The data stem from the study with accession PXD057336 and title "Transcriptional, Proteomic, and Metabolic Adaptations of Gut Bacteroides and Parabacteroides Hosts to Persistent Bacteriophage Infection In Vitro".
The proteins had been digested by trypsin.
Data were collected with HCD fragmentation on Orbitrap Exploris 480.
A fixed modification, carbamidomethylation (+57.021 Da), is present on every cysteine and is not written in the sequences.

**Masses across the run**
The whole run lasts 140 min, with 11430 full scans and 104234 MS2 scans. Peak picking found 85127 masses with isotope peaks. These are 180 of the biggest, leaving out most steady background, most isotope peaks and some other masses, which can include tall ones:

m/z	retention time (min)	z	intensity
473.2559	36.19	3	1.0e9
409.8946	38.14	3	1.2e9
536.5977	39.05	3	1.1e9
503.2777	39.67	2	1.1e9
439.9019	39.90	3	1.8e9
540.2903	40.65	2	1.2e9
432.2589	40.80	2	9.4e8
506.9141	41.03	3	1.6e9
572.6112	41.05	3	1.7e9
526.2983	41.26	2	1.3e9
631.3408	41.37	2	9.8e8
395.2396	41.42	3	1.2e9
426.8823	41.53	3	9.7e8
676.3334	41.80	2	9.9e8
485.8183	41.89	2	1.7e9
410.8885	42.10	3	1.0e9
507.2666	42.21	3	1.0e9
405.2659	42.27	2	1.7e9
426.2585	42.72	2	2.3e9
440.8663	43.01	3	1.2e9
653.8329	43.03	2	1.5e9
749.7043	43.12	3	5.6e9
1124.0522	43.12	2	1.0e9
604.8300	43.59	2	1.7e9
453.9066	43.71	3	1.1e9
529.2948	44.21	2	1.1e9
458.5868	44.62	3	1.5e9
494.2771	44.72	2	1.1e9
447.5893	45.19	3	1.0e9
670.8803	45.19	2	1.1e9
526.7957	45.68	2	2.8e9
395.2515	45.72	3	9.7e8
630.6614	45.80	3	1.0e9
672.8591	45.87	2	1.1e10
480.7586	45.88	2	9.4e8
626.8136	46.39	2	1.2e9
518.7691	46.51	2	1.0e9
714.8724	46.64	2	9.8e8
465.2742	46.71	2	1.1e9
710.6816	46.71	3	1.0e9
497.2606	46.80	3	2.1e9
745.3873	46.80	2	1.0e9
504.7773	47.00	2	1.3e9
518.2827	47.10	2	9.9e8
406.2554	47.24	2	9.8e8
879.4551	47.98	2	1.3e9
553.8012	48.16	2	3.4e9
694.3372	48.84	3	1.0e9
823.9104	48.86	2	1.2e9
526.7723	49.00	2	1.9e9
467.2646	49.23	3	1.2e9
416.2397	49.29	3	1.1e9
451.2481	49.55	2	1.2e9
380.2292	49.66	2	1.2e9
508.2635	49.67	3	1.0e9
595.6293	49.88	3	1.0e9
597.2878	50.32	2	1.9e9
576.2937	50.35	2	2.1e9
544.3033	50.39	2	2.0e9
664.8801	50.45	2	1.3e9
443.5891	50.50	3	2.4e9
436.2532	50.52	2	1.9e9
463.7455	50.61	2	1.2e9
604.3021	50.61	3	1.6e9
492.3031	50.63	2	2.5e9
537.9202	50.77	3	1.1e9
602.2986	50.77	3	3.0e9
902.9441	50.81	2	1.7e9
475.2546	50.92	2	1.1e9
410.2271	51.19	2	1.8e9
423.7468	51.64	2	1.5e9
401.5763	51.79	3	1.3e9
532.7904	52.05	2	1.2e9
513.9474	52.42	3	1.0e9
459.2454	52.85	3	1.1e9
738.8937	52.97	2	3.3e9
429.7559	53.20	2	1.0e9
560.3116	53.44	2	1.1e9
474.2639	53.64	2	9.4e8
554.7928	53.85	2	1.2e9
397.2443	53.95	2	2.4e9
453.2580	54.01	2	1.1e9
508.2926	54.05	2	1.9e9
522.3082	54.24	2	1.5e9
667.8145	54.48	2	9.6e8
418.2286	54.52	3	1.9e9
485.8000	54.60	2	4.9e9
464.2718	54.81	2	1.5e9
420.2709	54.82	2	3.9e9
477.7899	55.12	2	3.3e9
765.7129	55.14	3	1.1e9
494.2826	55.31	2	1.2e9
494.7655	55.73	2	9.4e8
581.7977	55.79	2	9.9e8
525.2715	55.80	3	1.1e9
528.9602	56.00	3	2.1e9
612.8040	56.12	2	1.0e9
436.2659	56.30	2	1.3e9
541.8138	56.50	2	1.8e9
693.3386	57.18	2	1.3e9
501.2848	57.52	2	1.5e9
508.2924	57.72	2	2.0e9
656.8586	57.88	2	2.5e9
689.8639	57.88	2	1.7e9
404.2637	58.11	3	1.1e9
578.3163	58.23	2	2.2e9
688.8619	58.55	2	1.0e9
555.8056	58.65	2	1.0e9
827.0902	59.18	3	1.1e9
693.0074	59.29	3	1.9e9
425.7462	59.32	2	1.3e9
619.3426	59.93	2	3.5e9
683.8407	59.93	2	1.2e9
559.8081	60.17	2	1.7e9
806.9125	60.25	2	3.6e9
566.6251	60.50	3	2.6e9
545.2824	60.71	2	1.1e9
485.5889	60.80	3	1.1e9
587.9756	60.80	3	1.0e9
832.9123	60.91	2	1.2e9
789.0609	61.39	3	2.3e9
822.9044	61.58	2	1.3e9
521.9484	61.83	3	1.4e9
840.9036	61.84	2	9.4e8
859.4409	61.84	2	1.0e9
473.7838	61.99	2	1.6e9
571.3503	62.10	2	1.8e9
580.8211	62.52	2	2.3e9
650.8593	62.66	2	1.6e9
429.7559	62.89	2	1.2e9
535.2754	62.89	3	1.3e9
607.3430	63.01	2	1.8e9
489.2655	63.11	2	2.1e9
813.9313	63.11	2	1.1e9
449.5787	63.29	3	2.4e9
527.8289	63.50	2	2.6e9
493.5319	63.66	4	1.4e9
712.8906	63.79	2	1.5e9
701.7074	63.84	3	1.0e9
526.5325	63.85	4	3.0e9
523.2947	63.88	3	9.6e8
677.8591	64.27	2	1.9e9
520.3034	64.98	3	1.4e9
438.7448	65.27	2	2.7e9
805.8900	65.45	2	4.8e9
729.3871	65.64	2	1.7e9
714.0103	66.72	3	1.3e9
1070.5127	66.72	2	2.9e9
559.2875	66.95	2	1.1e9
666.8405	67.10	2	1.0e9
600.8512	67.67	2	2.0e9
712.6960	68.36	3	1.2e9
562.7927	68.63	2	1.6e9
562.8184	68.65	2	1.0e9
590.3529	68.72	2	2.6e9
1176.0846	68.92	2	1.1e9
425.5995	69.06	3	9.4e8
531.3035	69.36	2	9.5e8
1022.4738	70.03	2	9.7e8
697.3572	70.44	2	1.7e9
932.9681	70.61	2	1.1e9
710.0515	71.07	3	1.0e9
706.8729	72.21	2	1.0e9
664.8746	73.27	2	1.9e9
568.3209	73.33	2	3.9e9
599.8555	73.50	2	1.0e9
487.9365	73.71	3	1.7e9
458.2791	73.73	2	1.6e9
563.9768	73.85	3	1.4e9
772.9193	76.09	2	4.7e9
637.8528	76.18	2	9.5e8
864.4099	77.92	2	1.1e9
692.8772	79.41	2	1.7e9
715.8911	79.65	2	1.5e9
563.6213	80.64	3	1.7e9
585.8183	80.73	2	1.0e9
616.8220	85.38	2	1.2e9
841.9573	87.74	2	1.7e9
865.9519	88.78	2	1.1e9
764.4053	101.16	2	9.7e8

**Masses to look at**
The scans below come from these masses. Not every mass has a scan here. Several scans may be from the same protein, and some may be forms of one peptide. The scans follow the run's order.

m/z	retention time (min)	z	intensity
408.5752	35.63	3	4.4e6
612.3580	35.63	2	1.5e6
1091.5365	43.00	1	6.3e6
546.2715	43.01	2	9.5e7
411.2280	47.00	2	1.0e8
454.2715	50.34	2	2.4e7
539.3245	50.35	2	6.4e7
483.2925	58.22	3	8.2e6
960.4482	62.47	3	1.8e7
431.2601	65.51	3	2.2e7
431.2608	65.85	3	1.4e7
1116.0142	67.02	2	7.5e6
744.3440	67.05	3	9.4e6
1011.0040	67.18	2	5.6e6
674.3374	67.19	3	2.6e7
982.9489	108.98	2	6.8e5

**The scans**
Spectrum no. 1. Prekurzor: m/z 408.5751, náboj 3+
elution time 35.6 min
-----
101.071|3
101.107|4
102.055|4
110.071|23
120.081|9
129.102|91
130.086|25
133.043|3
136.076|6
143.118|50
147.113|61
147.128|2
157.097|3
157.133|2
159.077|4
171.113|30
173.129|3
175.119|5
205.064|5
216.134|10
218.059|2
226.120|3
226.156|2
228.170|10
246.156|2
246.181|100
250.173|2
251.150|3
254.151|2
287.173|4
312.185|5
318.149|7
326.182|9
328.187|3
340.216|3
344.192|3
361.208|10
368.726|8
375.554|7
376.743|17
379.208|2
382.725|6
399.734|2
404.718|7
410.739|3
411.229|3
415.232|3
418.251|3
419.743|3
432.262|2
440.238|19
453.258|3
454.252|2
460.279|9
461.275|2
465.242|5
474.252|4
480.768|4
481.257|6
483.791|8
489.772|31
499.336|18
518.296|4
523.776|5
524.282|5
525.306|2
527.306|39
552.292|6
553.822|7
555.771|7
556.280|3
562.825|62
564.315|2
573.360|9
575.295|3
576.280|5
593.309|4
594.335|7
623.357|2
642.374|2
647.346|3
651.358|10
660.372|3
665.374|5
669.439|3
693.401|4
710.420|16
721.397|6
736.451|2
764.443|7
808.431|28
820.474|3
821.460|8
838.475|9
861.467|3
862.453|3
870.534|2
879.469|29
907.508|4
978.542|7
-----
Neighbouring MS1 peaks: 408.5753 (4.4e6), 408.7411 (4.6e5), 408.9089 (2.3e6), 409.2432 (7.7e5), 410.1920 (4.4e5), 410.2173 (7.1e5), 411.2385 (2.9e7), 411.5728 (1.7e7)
Rank 1: VASKQHLVDVK - confident, 99%
Protein: Pyruvate:ferredoxin (Flavodoxin) oxidoreductase (nifJ, A0AAQ0LLQ6, Bacteroides intestinalis)
Assignments:
101.071: immonium Q
101.107: immonium K
110.071: immonium H
129.102: y1-H2O
130.086: y1-NH3
143.118: a2
147.113: y1
159.077: AS internal
171.113: b2
216.134: SK internal
228.170: y2-H2O
246.181: y2
251.150: HL internal
287.173: ASK internal
326.182: b6++
328.187: LVD internal
344.192: SKQ internal
361.208: y3
375.554: y10+++
379.208: QHL internal
382.725: b7++
410.739: y7-H2O++
411.229: y7-NH3++
415.232: ASKQ internal
419.743: y7++
432.262: b8++
460.279: y4
465.242: HLVD internal
480.768: b9-H2O++
481.257: b9-NH3++
483.791: y8++
489.772: b9++
518.296: y9-H2O++
527.306: y9++
553.822: y10-H2O++
562.825: y10++
573.360: y5
651.358: b6
710.420: y6
736.451: a7
764.443: b7
820.474: y7-H2O
838.475: y7
978.542: b9

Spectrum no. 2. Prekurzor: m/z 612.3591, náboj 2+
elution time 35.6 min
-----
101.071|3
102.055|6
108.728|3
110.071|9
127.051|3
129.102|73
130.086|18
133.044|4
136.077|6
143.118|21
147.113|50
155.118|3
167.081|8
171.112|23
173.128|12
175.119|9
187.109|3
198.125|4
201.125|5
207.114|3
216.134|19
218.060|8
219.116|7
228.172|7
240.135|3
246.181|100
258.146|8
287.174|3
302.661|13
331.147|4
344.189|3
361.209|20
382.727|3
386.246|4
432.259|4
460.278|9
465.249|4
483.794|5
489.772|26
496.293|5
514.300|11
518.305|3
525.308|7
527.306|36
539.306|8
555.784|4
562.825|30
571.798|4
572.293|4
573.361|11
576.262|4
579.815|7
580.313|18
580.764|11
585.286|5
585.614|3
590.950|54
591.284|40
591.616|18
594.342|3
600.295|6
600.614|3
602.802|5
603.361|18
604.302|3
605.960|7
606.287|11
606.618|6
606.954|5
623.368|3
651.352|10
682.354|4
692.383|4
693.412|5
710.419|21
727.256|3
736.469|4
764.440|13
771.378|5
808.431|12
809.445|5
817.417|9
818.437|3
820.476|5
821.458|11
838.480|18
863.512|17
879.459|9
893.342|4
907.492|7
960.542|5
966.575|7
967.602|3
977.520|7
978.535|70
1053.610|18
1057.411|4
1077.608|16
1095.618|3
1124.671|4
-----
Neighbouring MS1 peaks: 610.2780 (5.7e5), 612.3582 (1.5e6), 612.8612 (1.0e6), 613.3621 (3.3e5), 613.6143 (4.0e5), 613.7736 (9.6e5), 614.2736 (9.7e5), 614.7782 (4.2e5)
The same neutral mass as scan 1, in a different charge state and at about the same time. Shared peaks include that scan's y3, y4, y5, y6, y7, y8++, y9++ and y10++.
Rank 1: VASKQHLVDVK - confident, 99%
Protein: Pyruvate:ferredoxin (Flavodoxin) oxidoreductase (nifJ, A0AAQ0LLQ6, Bacteroides intestinalis)
Assignments:
101.071: immonium Q
110.071: immonium H
129.102: y1-H2O
130.086: y1-NH3
143.118: a2
147.113: y1
171.112: b2
198.125: SK-H2O internal
216.134: SK internal
228.172: y2-H2O
240.135: b3-H2O
246.181: y2
258.146: b3
287.174: ASK internal
361.209: y3
382.727: b7++
386.246: b4
432.259: b8++
460.278: y4
465.249: HLVD internal
483.794: y8++
489.772: b9++
496.293: b5-H2O
514.300: b5
518.305: y9-H2O++
527.306: y9++
539.306: b10++
562.825: y10++
573.361: y5
603.361: precursor-H2O++
651.352: b6
710.419: y6
764.440: b7
820.476: y7-H2O
821.458: y7-NH3
838.480: y7
863.512: b8
966.575: y8
978.535: b9
1053.610: y9
1077.608: b10

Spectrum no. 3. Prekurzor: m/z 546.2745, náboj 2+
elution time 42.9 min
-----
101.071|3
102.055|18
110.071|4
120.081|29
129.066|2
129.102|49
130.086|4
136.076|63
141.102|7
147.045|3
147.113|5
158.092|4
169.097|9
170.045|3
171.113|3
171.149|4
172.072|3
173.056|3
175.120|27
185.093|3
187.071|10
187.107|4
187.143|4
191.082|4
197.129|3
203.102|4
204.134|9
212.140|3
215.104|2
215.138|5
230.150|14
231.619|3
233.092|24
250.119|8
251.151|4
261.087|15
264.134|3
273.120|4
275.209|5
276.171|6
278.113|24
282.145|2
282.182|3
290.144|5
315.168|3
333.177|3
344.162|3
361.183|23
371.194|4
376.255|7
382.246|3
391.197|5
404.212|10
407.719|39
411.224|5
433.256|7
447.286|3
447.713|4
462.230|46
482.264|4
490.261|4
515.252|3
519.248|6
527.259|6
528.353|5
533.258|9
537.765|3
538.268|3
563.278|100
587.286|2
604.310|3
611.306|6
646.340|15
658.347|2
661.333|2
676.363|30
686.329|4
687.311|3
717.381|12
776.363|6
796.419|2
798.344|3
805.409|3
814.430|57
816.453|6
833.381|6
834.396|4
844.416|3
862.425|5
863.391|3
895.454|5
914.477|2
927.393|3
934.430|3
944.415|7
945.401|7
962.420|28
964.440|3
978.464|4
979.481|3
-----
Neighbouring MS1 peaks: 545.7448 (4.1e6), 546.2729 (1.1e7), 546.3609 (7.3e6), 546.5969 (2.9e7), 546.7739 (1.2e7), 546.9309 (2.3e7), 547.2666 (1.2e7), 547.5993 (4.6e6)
Rank 1: YNPALEAEGK - confident, 99%
Protein: Pyruvate:ferredoxin (Flavodoxin) oxidoreductase (nifJ, A0AAQ0LLQ6, Bacteroides intestinalis)
Assignments:
102.055: immonium E
129.102: y1-H2O
130.086: y1-NH3
136.076: immonium Y
147.113: y1
187.107: y2-NH3
204.134: y2
250.119: a2
261.087: b2-NH3
278.113: b2
282.182: PAL internal
315.168: y3-H2O
333.177: y3
404.212: y4
407.719: y8++
411.224: PALE internal
482.264: PALEA internal
533.258: y5
611.306: PALEAE internal
646.340: y6
717.381: y7
796.419: y8-H2O
814.430: y8
Further peaks fit a co-eluting peptide: FKDVNGDGEITTADR (3+, m/z 546.60): y1 175.120, b2 276.171, y2 290.144, y3 361.183, b3 391.197, y4 462.230, y5 563.278, b5 604.310, b6 661.333, y6 676.363, y7 805.409, b8 833.381, y8 862.425, b9 962.420

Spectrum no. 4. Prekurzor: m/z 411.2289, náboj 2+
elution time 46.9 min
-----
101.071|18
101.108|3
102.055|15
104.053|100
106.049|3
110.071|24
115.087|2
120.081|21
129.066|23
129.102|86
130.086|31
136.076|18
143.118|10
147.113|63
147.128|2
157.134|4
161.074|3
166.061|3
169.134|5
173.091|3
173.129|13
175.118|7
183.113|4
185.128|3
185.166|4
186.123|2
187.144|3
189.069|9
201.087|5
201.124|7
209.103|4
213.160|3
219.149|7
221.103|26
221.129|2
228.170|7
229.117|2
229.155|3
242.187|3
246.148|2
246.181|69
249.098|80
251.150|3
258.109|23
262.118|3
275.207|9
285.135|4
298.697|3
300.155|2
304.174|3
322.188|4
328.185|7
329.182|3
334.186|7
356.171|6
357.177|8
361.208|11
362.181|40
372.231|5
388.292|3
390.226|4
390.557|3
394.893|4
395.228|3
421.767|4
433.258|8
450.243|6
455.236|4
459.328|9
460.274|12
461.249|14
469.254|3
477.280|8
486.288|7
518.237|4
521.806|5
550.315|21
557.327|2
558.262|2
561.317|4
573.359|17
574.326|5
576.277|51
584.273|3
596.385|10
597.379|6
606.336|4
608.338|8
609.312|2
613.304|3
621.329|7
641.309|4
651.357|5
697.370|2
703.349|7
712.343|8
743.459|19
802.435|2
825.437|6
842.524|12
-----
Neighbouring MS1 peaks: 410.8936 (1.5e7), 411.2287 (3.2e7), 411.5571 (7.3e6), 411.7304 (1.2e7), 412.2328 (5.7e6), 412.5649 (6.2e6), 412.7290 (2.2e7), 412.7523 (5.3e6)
Against scan 1, the neutral mass is about 402.26 Da lighter. Shared peaks include scan 1's y1, y2, y3, y4 and y5. Moved by the same mass: scan 1's b6 to 249.098 (b2 here), b7 to 362.181 (b3 here), b9 to 576.277 (b5 here).
Rank 1: (pyro)-QHLVDVK - confident, 98%
Protein: Pyruvate:ferredoxin (Flavodoxin) oxidoreductase (nifJ, A0AAQ0LLQ6, Bacteroides intestinalis)
Assignments:
101.071: immonium Q
101.108: immonium K
110.071: immonium H
129.102: y1-H2O
130.086: y1-NH3
147.113: y1
221.103: a2
228.170: y2-H2O
229.155: y2-NH3
246.181: y2
249.098: b2
328.185: LVD internal
334.186: a3
361.208: y3
362.181: b3
433.258: a4
460.274: y4
461.249: b4
558.262: b5-H2O
573.359: y5
576.277: b5
Further peaks fit a co-eluting peptide: MGAEVFHALKK (3+, m/z 410.89): b2 189.069, y2 275.207, y3 388.292, y4 459.328, y5 596.385, y6 743.459, y7 842.524

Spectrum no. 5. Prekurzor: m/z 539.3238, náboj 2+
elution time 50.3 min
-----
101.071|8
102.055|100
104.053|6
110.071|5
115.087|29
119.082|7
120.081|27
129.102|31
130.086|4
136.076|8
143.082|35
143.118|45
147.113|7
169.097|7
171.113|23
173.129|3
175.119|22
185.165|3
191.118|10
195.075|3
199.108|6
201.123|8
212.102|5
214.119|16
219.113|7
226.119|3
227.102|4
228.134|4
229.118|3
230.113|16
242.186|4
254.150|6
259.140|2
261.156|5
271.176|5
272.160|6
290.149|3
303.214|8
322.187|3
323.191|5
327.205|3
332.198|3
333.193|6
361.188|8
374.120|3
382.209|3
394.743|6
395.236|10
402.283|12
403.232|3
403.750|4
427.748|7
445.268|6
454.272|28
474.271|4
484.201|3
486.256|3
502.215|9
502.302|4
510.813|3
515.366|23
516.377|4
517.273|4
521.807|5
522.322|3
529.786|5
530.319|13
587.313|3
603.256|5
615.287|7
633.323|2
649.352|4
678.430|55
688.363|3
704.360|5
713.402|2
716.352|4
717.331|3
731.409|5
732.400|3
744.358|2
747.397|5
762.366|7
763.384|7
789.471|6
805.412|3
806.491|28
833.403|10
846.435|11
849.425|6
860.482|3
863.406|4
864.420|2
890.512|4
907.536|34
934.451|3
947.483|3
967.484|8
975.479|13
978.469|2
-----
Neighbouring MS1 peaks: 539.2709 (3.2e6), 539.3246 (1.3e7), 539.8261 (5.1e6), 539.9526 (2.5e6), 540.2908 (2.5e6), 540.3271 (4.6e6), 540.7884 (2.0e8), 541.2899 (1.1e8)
Rank 1: GLTQYLVKR - confident, 99%
Protein: Pyruvate:ferredoxin (Flavodoxin) oxidoreductase (nifJ, A0AAQ0LLQ6, Bacteroides intestinalis)
Assignments:
101.071: immonium Q
136.076: immonium Y
143.118: a2
171.113: b2
175.119: y1
254.150: b3-H2O
272.160: b3
303.214: y2
382.209: b4-H2O
395.236: y6-NH3++
402.283: y3
403.750: y6++
445.268: y7-H2O++
454.272: y7++
502.302: y8-NH3++
510.813: y8++
515.366: y4
530.319: precursor-H2O++
678.430: y5
806.491: y6
890.512: y7-NH3
907.536: y7

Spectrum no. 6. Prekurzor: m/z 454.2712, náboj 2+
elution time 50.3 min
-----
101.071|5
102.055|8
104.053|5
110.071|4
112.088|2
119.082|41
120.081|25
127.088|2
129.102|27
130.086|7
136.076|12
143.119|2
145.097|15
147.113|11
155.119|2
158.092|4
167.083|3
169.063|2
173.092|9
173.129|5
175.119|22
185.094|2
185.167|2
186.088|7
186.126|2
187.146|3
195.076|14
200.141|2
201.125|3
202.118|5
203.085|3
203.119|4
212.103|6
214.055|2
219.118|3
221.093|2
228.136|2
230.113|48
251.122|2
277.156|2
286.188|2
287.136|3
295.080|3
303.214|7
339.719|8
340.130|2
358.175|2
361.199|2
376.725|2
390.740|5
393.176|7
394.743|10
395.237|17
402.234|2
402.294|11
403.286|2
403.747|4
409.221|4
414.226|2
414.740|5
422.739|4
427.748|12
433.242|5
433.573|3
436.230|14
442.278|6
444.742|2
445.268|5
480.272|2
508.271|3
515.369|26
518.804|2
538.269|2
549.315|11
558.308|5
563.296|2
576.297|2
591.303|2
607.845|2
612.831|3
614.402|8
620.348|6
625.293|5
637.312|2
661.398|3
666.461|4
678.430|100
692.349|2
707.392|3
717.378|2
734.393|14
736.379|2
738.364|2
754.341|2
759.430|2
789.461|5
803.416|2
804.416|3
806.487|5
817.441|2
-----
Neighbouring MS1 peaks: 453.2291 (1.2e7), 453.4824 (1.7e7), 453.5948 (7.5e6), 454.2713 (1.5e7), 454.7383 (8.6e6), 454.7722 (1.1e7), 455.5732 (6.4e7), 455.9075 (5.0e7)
Relative to scan 5, this peptide measures about 170.11 Da lighter. The two peak together, so the shorter may have broken off the longer in the ion source. The peaks in common include that scan's y1, y2, y4, y5, y6 and y6++.
Rank 1: TQYLVKR - probable, 95%
Protein: Pyruvate:ferredoxin (Flavodoxin) oxidoreductase (nifJ, A0AAQ0LLQ6, Bacteroides intestinalis)
Assignments:
101.071: immonium Q
112.088: immonium R-NH3
136.076: immonium Y
158.092: y1-NH3
175.119: y1
202.118: a2
212.103: b2-H2O
230.113: b2
277.156: YL internal
286.188: y2-NH3
303.214: y2
339.719: y5++
393.176: b3
395.237: y6-NH3++
403.747: y6++
445.268: precursor-H2O++
515.369: y4
661.398: y5-NH3
678.430: y5
789.461: y6-NH3
806.487: y6

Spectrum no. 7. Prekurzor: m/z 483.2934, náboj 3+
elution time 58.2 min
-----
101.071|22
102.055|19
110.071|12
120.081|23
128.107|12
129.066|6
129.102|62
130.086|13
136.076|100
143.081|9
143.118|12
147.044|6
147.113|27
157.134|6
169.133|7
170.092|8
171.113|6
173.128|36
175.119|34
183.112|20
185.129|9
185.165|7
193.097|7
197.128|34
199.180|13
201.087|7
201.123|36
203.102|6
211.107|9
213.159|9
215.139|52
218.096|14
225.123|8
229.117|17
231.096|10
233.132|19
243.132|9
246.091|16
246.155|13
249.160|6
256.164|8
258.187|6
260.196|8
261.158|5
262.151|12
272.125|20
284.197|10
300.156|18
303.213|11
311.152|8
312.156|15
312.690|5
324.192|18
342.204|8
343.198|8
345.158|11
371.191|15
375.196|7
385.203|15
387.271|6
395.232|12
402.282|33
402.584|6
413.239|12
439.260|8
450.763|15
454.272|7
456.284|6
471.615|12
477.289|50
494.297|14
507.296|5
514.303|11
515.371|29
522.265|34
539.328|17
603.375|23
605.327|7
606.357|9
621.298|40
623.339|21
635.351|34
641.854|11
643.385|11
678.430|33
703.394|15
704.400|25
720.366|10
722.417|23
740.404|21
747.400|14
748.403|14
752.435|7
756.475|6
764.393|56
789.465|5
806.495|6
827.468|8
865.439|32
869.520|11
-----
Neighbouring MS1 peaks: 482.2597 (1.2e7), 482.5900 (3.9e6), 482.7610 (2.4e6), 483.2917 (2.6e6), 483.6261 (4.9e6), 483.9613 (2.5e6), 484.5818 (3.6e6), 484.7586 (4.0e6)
Compared with scan 5, this peptide measures about 370.23 Da heavier. Shared peaks include that scan's y1, y2, y3, y4, y5, y6 and y7++.
Rank 1: ELKGLTQYLVKR - confident, 99%
Protein: Pyruvate:ferredoxin (Flavodoxin) oxidoreductase (nifJ, A0AAQ0LLQ6, Bacteroides intestinalis)
Assignments:
101.071: immonium Q
102.055: a1
136.076: immonium Y
175.119: y1
215.139: a2
225.123: b2-H2O
243.132: b2
258.187: y4++
303.213: y2
312.690: b6-H2O++
343.198: LTQ internal
395.232: y6-NH3++
402.282: y3
402.584: y10+++
454.272: y7++
477.289: precursor-H2O+++
515.371: y4
539.328: y9++
603.375: y10++
678.430: y5
752.435: b7-H2O
789.465: y6-NH3
806.495: y6
Further peaks fit a co-eluting peptide: VTELFEAR (2+, m/z 482.76): b2 201.123, y2 246.155, y3 375.196, y4 522.265, y5 635.351, y6 764.393, y7 865.439

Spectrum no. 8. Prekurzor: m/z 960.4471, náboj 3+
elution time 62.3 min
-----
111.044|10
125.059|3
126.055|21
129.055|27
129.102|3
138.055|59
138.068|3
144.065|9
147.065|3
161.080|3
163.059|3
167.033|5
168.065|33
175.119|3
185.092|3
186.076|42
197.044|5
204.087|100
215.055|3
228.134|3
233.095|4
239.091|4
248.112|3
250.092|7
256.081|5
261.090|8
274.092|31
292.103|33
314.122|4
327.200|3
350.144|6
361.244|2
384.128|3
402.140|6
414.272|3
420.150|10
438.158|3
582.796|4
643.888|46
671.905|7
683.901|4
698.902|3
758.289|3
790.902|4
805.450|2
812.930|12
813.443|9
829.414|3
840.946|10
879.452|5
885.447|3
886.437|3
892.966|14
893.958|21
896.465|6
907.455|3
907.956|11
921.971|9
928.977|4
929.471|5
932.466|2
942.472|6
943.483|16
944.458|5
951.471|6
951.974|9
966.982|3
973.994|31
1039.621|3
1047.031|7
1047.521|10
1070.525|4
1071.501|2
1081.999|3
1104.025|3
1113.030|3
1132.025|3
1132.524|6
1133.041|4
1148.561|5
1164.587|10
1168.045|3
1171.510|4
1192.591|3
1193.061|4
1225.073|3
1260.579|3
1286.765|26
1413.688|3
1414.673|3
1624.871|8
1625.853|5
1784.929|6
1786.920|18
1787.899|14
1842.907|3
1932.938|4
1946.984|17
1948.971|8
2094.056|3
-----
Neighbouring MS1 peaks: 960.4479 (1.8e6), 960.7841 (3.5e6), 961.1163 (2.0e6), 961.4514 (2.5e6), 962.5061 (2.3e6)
Rank 1: EMVAN(deam)ATGCSSIYSGSVPSTPYTKNEK - unlikely, 25% or EMVANATGCSSIYSGSVPSTPYTKNEK at M+1 - unlikely, 20%
Deamidation and a 13C precursor both add about 1 Da.
Protein: Pyruvate:ferredoxin (Flavodoxin) oxidoreductase (nifJ, A0AAQ0LLQ6, Bacteroides intestinalis), if the peptide is right
Assignments for the first candidate:
129.102: y1-H2O
233.095: a2
261.090: b2
582.796: y10++
758.289: b8-NH3
829.414: y15++
879.452: y7
929.471: y17++
1132.025: y21++
1132.524: y21++ 13C
1164.587: y10
1225.073: y23++
1260.579: y24++

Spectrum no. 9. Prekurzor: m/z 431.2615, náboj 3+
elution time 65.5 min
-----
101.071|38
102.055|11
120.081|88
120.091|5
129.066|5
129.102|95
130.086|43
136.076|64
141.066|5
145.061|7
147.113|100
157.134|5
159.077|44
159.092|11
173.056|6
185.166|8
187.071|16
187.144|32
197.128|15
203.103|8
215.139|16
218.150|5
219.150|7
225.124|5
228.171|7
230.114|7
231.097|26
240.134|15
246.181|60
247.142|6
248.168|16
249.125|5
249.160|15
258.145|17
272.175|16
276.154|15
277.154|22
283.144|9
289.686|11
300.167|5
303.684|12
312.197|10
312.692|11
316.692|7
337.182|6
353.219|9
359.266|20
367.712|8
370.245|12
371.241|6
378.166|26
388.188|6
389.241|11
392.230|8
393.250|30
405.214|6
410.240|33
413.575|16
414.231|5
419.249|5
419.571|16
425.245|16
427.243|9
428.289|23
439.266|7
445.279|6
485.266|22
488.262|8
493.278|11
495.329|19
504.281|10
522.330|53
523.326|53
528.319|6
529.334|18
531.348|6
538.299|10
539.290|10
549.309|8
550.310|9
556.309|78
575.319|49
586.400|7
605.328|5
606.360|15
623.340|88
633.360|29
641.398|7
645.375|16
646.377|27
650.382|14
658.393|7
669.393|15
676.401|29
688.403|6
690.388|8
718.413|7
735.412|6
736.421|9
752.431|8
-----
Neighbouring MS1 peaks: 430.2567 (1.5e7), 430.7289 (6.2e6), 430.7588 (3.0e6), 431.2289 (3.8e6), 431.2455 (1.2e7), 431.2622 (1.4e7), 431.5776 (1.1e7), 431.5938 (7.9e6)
Relative to scan 7, the neutral mass is about 156.10 Da lighter. Moved by the same mass: scan 7's y2 to 147.113 (y1 here), y3 to 246.181 (y2 here), y4 to 359.266 (y3 here), y5 to 522.330 (y4 here).
Rank 1: ELKGLTQYLVK - probable, 90%
Protein: Pyruvate:ferredoxin (Flavodoxin) oxidoreductase (nifJ, A0AAQ0LLQ6, Bacteroides intestinalis)
Assignments:
101.071: immonium Q
102.055: a1
129.102: y1-H2O
130.086: y1-NH3
136.076: immonium Y
147.113: y1
215.139: a2
225.124: b2-H2O
228.171: y2-H2O
246.181: y2
312.692: b6-H2O++
353.219: b3-H2O
359.266: y3
367.712: y6-NH3++
405.214: QYL internal
410.240: b4-H2O
504.281: QYLV internal
522.330: y4
523.326: b5-H2O
633.360: y5-NH3
650.382: y5
752.431: b7-H2O
Further peaks fit a co-eluting peptide: KQLDALTEFVK (3+, m/z 431.24): b3 370.245, y3 393.250, b5 556.309, y5 623.340, b6 669.393, y6 736.421

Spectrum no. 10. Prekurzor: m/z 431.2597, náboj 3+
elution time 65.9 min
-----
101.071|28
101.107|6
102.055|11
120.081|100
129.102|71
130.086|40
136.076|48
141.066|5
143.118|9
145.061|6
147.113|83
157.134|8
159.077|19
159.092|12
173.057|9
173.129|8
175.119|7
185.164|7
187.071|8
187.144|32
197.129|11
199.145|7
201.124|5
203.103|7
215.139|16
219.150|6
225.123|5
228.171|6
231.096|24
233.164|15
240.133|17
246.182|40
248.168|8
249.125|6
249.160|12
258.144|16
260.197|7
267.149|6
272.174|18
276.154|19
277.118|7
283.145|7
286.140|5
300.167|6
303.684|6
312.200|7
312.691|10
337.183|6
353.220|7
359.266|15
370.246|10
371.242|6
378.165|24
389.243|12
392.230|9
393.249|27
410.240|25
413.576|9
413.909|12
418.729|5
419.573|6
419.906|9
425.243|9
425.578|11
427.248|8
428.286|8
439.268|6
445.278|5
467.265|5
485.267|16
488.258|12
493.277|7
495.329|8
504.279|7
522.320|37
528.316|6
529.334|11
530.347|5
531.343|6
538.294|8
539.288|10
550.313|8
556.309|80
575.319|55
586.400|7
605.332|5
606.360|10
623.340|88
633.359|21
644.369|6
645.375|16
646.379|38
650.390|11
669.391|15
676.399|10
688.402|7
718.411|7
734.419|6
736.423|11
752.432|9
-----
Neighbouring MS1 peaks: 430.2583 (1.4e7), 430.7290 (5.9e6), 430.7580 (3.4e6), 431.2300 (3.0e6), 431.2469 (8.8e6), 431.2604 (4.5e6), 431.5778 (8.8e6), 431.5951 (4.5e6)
The same precursor as scan 9 and at about the same time. Shared peaks include scan 9's y1, y2, y3 and y5.
Rank 1: ELKGLTQYLVK - confident, 99%
Protein: Pyruvate:ferredoxin (Flavodoxin) oxidoreductase (nifJ, A0AAQ0LLQ6, Bacteroides intestinalis)
Assignments:
101.071: immonium Q
101.107: immonium K
102.055: a1
129.102: y1-H2O
130.086: y1-NH3
136.076: immonium Y
147.113: y1
215.139: a2
225.123: b2-H2O
228.171: y2-H2O
246.182: y2
312.691: b6-H2O++
353.220: b3-H2O
359.266: y3
410.240: b4-H2O
504.279: QYLV internal
633.359: y5-NH3
650.390: y5
752.432: b7-H2O
Further peaks fit a co-eluting peptide: DGIWIEK (2+, m/z 430.73): b2 173.057, y2 276.154, b3 286.140, y3 389.243, y4 575.319, y5 688.402

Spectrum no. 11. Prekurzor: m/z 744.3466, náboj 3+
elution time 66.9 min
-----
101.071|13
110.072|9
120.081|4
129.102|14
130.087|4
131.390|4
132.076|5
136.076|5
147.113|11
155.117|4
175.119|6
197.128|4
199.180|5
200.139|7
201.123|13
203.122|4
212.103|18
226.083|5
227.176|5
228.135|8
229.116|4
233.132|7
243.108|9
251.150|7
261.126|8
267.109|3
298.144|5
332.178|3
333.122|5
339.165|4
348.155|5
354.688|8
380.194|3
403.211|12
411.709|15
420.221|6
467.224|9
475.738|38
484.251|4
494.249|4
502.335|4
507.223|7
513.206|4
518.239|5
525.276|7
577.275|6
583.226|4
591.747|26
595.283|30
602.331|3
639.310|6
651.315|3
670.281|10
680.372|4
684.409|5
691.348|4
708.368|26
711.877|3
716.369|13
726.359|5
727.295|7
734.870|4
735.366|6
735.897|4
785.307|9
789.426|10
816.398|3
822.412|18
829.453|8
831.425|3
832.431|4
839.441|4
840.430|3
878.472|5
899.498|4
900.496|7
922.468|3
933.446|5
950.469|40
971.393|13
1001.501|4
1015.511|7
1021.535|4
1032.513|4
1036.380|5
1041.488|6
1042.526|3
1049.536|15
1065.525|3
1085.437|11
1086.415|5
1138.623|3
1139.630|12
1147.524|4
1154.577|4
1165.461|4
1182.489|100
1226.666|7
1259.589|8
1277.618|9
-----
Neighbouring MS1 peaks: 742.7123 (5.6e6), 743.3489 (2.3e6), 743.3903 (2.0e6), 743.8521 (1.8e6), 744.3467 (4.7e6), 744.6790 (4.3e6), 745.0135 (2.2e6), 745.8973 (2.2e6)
Rank 1: HLESQLNQVPNWDYCAEK - confident, 99%
Protein: Pyruvate:ferredoxin (Flavodoxin) oxidoreductase (nifJ, A0AAQ0LLQ6, Bacteroides intestinalis)
Assignments:
101.071: immonium Q
110.072: immonium H
129.102: y1-H2O
130.087: y1-NH3
136.076: immonium Y
147.113: y1
197.128: VP internal
200.139: LN-CO internal
212.103: PN internal
228.135: LN internal
243.108: NQ internal
251.150: b2
298.144: b5++
354.688: b6++
380.194: b3
411.709: b7++
467.224: b4
475.738: b8++
484.251: QLNQ internal
507.223: y4
513.206: PNWD internal
525.276: b9++
577.275: b5-H2O
591.747: y9++
595.283: b5
670.281: y5
680.372: a6
691.348: b6-NH3
708.368: b6
785.307: y6
822.412: b7
933.446: b8-NH3
950.469: b8
971.393: y7
1032.513: b9-NH3
1049.536: b9
1085.437: y8
1165.461: y9-NH3
1182.489: y9

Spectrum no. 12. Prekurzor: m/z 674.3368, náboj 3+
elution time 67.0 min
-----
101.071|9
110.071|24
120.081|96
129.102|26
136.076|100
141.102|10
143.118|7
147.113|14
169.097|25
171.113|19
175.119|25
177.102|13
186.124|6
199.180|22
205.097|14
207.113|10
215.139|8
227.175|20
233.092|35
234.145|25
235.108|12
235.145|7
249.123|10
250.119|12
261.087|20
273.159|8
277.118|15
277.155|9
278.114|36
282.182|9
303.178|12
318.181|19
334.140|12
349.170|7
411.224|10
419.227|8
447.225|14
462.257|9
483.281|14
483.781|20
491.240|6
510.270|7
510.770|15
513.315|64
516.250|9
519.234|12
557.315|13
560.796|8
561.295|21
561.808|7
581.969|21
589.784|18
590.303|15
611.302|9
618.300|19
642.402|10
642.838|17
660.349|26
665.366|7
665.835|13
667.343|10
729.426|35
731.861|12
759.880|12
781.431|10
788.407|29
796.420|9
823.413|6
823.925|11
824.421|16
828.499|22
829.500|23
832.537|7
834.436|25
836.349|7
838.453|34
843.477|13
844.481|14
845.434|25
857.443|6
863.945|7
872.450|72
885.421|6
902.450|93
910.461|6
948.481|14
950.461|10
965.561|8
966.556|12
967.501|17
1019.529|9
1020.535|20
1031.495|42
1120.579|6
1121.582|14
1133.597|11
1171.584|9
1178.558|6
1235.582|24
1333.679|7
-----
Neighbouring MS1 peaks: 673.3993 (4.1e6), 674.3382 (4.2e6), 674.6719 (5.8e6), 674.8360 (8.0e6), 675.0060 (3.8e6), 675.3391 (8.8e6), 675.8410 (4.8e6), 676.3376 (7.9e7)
Relative to scan 3, the neutral mass is about 929.45 Da heavier. The peaks in common include scan 3's b2 and y1. Moved by the same mass, divided by the ion's charge: that scan's y2 to 1133.597 (y10 here), y4 to 1333.679 (y12 here), y8++ to 872.450 (y16++ here).
Rank 1: YNPALEAEGKNPFQLDSK - confident, 99%
Protein: Pyruvate:ferredoxin (Flavodoxin) oxidoreductase (nifJ, A0AAQ0LLQ6, Bacteroides intestinalis)
Assignments:
101.071: immonium Q
120.081: immonium F
129.102: y1-H2O
136.076: immonium Y
147.113: y1
234.145: y2
250.119: a2
261.087: b2-NH3
278.114: b2
282.182: PAL internal
349.170: y3
411.224: PALE internal
462.257: y4
581.969: y16+++
611.302: PALEAE internal
667.343: y12++
731.861: y13++
788.407: y14++
823.925: y15++
824.421: y15++ 13C
834.436: y7
863.945: y16-NH3++
872.450: y16++
948.481: y8
1133.597: y10
1333.679: y12
Further peaks fit a co-eluting peptide: IGFEGGQM(ox)PIQR (2+, m/z 674.84): b2 171.113, y1 175.119, y2 303.178, b3 318.181, b4 447.225, y4 513.315, y5 660.349, y7 845.434, y8 902.450, y9 1031.495, y10 1178.558, y11 1235.582

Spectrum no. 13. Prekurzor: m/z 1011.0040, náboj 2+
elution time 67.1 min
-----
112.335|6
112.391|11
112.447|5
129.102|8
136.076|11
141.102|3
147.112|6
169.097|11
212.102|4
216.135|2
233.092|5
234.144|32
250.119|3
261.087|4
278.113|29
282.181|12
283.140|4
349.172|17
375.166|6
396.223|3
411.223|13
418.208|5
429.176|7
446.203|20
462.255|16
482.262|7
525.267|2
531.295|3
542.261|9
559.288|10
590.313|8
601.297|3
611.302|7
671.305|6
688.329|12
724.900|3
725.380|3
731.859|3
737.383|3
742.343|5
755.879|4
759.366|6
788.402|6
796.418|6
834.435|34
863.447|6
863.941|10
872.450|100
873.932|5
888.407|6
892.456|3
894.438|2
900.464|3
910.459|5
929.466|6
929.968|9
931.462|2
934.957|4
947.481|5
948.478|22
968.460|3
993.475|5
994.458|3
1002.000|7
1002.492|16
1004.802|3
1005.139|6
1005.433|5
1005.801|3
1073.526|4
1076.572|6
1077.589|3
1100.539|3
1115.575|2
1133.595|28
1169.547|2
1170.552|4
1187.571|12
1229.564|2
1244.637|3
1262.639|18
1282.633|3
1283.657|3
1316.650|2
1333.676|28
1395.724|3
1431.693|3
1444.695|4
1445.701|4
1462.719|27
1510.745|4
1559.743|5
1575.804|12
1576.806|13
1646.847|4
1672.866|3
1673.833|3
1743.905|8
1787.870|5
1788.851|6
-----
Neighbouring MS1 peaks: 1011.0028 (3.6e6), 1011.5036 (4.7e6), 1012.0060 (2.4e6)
The same neutral mass as scan 12, in a different charge state and at about the same time. The peaks in common include that scan's y4, y7, y8, y10, y12, y13++, y14++ and y16++.
Rank 1: YNPALEAEGKNPFQLDSK - confident, 99%
Protein: Pyruvate:ferredoxin (Flavodoxin) oxidoreductase (nifJ, A0AAQ0LLQ6, Bacteroides intestinalis)
Assignments:
129.102: y1-H2O
136.076: immonium Y
141.102: PA-CO internal
147.112: y1
169.097: PA internal
212.102: NP internal
216.135: y2-H2O
234.144: y2
250.119: a2
261.087: b2-NH3
278.113: b2
282.181: PAL internal
283.140: NPA internal
349.172: y3
375.166: b3
396.223: NPAL internal
411.223: PALE internal
418.208: a4
429.176: b4-NH3
446.203: b4
462.255: y4
482.262: PALEA internal
531.295: a5
542.261: b5-NH3
559.288: b5
590.313: y5
601.297: PFQLD internal
611.302: PALEAE internal
671.305: b6-NH3
688.329: b6
731.859: y13++
737.383: y6
742.343: b7-NH3
759.366: b7
788.402: y14++
834.435: y7
863.447: y16-H2O++
863.941: y16-NH3++
872.450: y16++
888.407: b8
894.438: b16++
929.466: y17++
929.968: y17++ 13C
948.478: y8
1002.000: precursor-H2O++
1002.492: precursor-NH3++
1073.526: b10
1076.572: y9
1115.575: y10-H2O
1133.595: y10
1169.547: b11-H2O
1170.552: b11-NH3
1187.571: b11
1244.637: y11-H2O
1262.639: y11
1316.650: y12-NH3
1333.676: y12
1431.693: b13
1444.695: y13-H2O
1445.701: y13-NH3
1462.719: y13
1559.743: b14
1575.804: y14
1576.806: y14 13C
1646.847: y15
1743.905: y16
1787.870: b16

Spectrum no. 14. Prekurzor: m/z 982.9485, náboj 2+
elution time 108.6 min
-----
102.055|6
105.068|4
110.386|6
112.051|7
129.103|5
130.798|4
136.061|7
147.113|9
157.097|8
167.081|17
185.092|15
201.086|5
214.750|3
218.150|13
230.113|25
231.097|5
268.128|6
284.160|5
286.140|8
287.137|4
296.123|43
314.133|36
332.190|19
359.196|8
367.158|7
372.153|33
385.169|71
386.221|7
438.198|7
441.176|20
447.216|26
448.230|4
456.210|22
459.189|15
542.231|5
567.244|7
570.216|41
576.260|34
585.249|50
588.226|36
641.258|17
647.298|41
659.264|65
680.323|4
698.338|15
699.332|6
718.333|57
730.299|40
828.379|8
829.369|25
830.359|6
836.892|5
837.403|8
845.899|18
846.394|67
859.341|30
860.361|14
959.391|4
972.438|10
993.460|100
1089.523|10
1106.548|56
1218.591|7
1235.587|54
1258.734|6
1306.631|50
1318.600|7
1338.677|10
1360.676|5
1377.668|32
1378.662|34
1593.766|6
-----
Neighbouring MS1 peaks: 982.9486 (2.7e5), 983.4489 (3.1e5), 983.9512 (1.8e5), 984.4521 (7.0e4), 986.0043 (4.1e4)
Rank 1: (pyro)-QYPSEAAELFQAAEDNAK - confident, 99%
Protein: Pyruvate:ferredoxin (Flavodoxin) oxidoreductase (nifJ, A0AAQ0LLQ6, Bacteroides intestinalis)
Assignments:
102.055: immonium E
129.103: y1-H2O
147.113: y1
157.097: PS-CO internal
167.081: PS-H2O internal
185.092: PS internal
201.086: EA internal
218.150: y2
296.123: PSE-H2O internal
314.133: PSE internal
332.190: y3
372.153: b3
385.169: PSEA internal
441.176: b4-H2O
447.216: y4
456.210: PSEAA internal
459.189: b4
570.216: b5-H2O
576.260: y5
585.249: PSEAAE internal
588.226: b5
641.258: b6-H2O
647.298: y6
659.264: b6
680.323: y13-H2O++
718.333: y7
730.299: b7
828.379: y8-H2O
829.369: y8-NH3
836.892: y16-H2O++
845.899: y16++
846.394: y8
859.341: b8
972.438: b9
993.460: y9
1089.523: y10-NH3
1106.548: y10
1235.587: y11
1306.631: y12
1318.600: b12
1377.668: y13
1378.662: y13 13C
1593.766: y15

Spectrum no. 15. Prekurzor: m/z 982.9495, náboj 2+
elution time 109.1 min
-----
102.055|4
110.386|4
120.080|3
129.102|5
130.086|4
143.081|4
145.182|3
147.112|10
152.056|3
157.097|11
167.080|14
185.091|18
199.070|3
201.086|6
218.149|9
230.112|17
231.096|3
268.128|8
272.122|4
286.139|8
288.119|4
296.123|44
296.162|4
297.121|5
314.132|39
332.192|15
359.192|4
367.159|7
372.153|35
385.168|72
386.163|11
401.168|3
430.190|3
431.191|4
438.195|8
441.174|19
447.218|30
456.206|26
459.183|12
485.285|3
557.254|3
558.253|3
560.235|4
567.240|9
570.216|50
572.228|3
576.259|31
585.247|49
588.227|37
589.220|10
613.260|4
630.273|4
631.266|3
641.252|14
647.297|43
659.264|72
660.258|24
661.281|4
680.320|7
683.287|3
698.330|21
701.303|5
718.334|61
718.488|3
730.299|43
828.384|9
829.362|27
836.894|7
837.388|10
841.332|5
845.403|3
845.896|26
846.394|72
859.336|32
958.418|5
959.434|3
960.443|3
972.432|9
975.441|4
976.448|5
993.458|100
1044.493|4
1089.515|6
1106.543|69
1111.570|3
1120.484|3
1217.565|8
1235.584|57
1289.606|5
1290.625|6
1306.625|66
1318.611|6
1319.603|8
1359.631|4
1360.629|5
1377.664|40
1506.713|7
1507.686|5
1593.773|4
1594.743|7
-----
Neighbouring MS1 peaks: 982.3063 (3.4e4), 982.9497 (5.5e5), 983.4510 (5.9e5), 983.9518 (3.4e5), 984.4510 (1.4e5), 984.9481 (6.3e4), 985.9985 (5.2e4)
Same precursor as scan 14 and at about the same time. Shared peaks include scan 14's y7, y8, y9, y10, y11, y12, y13 and y16++.
Rank 1: (pyro)-QYPSEAAELFQAAEDNAK - confident, 99%
Protein: Pyruvate:ferredoxin (Flavodoxin) oxidoreductase (nifJ, A0AAQ0LLQ6, Bacteroides intestinalis)
Assignments:
102.055: immonium E
120.080: immonium F
129.102: y1-H2O
130.086: y1-NH3
143.081: AA internal
147.112: y1
157.097: PS-CO internal
167.080: PS-H2O internal
185.091: PS internal
201.086: EA internal
218.149: y2
272.122: EAA internal
288.119: SEA internal
296.123: PSE-H2O internal
314.132: PSE internal
332.192: y3
372.153: b3
385.168: PSEA internal
401.168: EAAE internal
430.190: y4-NH3
431.191: a4
441.174: b4-H2O
447.218: y4
456.206: PSEAA internal
459.183: b4
558.253: y5-H2O
560.235: a5
570.216: b5-H2O
576.259: y5
585.247: PSEAAE internal
588.227: b5
630.273: y6-NH3
631.266: a6
641.252: b6-H2O
647.297: y6
659.264: b6
701.303: y7-NH3
718.334: y7
730.299: b7
828.384: y8-H2O
829.362: y8-NH3
836.894: y16-H2O++
837.388: y16-NH3++
841.332: b8-H2O
845.896: y16++
846.394: y8
859.336: b8
972.432: b9
975.441: y9-H2O
976.448: y9-H2O 13C
993.458: y9
1089.515: y10-NH3
1106.543: y10
1217.565: y11-H2O
1235.584: y11
1289.606: y12-NH3
1306.625: y12
1360.629: y13-NH3
1377.664: y13
1506.713: y14

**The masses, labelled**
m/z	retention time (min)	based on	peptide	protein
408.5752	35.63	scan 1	VASKQHLVDVK	nifJ
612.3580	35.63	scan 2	VASKQHLVDVK	nifJ
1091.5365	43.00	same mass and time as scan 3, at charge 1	YNPALEAEGK	nifJ
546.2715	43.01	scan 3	YNPALEAEGK	nifJ
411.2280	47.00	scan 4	(pyro)-QHLVDVK	nifJ
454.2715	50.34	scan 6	TQYLVKR	nifJ
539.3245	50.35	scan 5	GLTQYLVKR	nifJ
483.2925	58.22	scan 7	ELKGLTQYLVKR	nifJ
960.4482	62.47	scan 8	EMVAN(deam)ATGCSSIYSGSVPSTPYTKNEK (only a guess)	nifJ, if the peptide is right
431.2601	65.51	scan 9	ELKGLTQYLVK	nifJ
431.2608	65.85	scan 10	ELKGLTQYLVK	nifJ
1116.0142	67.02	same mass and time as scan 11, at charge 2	HLESQLNQVPNWDYCAEK	nifJ
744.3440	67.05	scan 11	HLESQLNQVPNWDYCAEK	nifJ
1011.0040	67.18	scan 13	YNPALEAEGKNPFQLDSK	nifJ
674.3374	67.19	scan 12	YNPALEAEGKNPFQLDSK	nifJ
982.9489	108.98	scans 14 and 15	(pyro)-QYPSEAAELFQAAEDNAK	nifJ

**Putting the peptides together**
- Scans 1, 2, 3, 4, 5, 6, 7, 9, 10, 11, 12, 13, 14 and 15: 10 peptides of Pyruvate:ferredoxin (Flavodoxin) oxidoreductase (nifJ, A0AAQ0LLQ6, Bacteroides intestinalis). These scans cover residues 769-797, 952-963, 1109-1126 and 1149-1166 of its 1185 residues. Scan 8 may belong here too.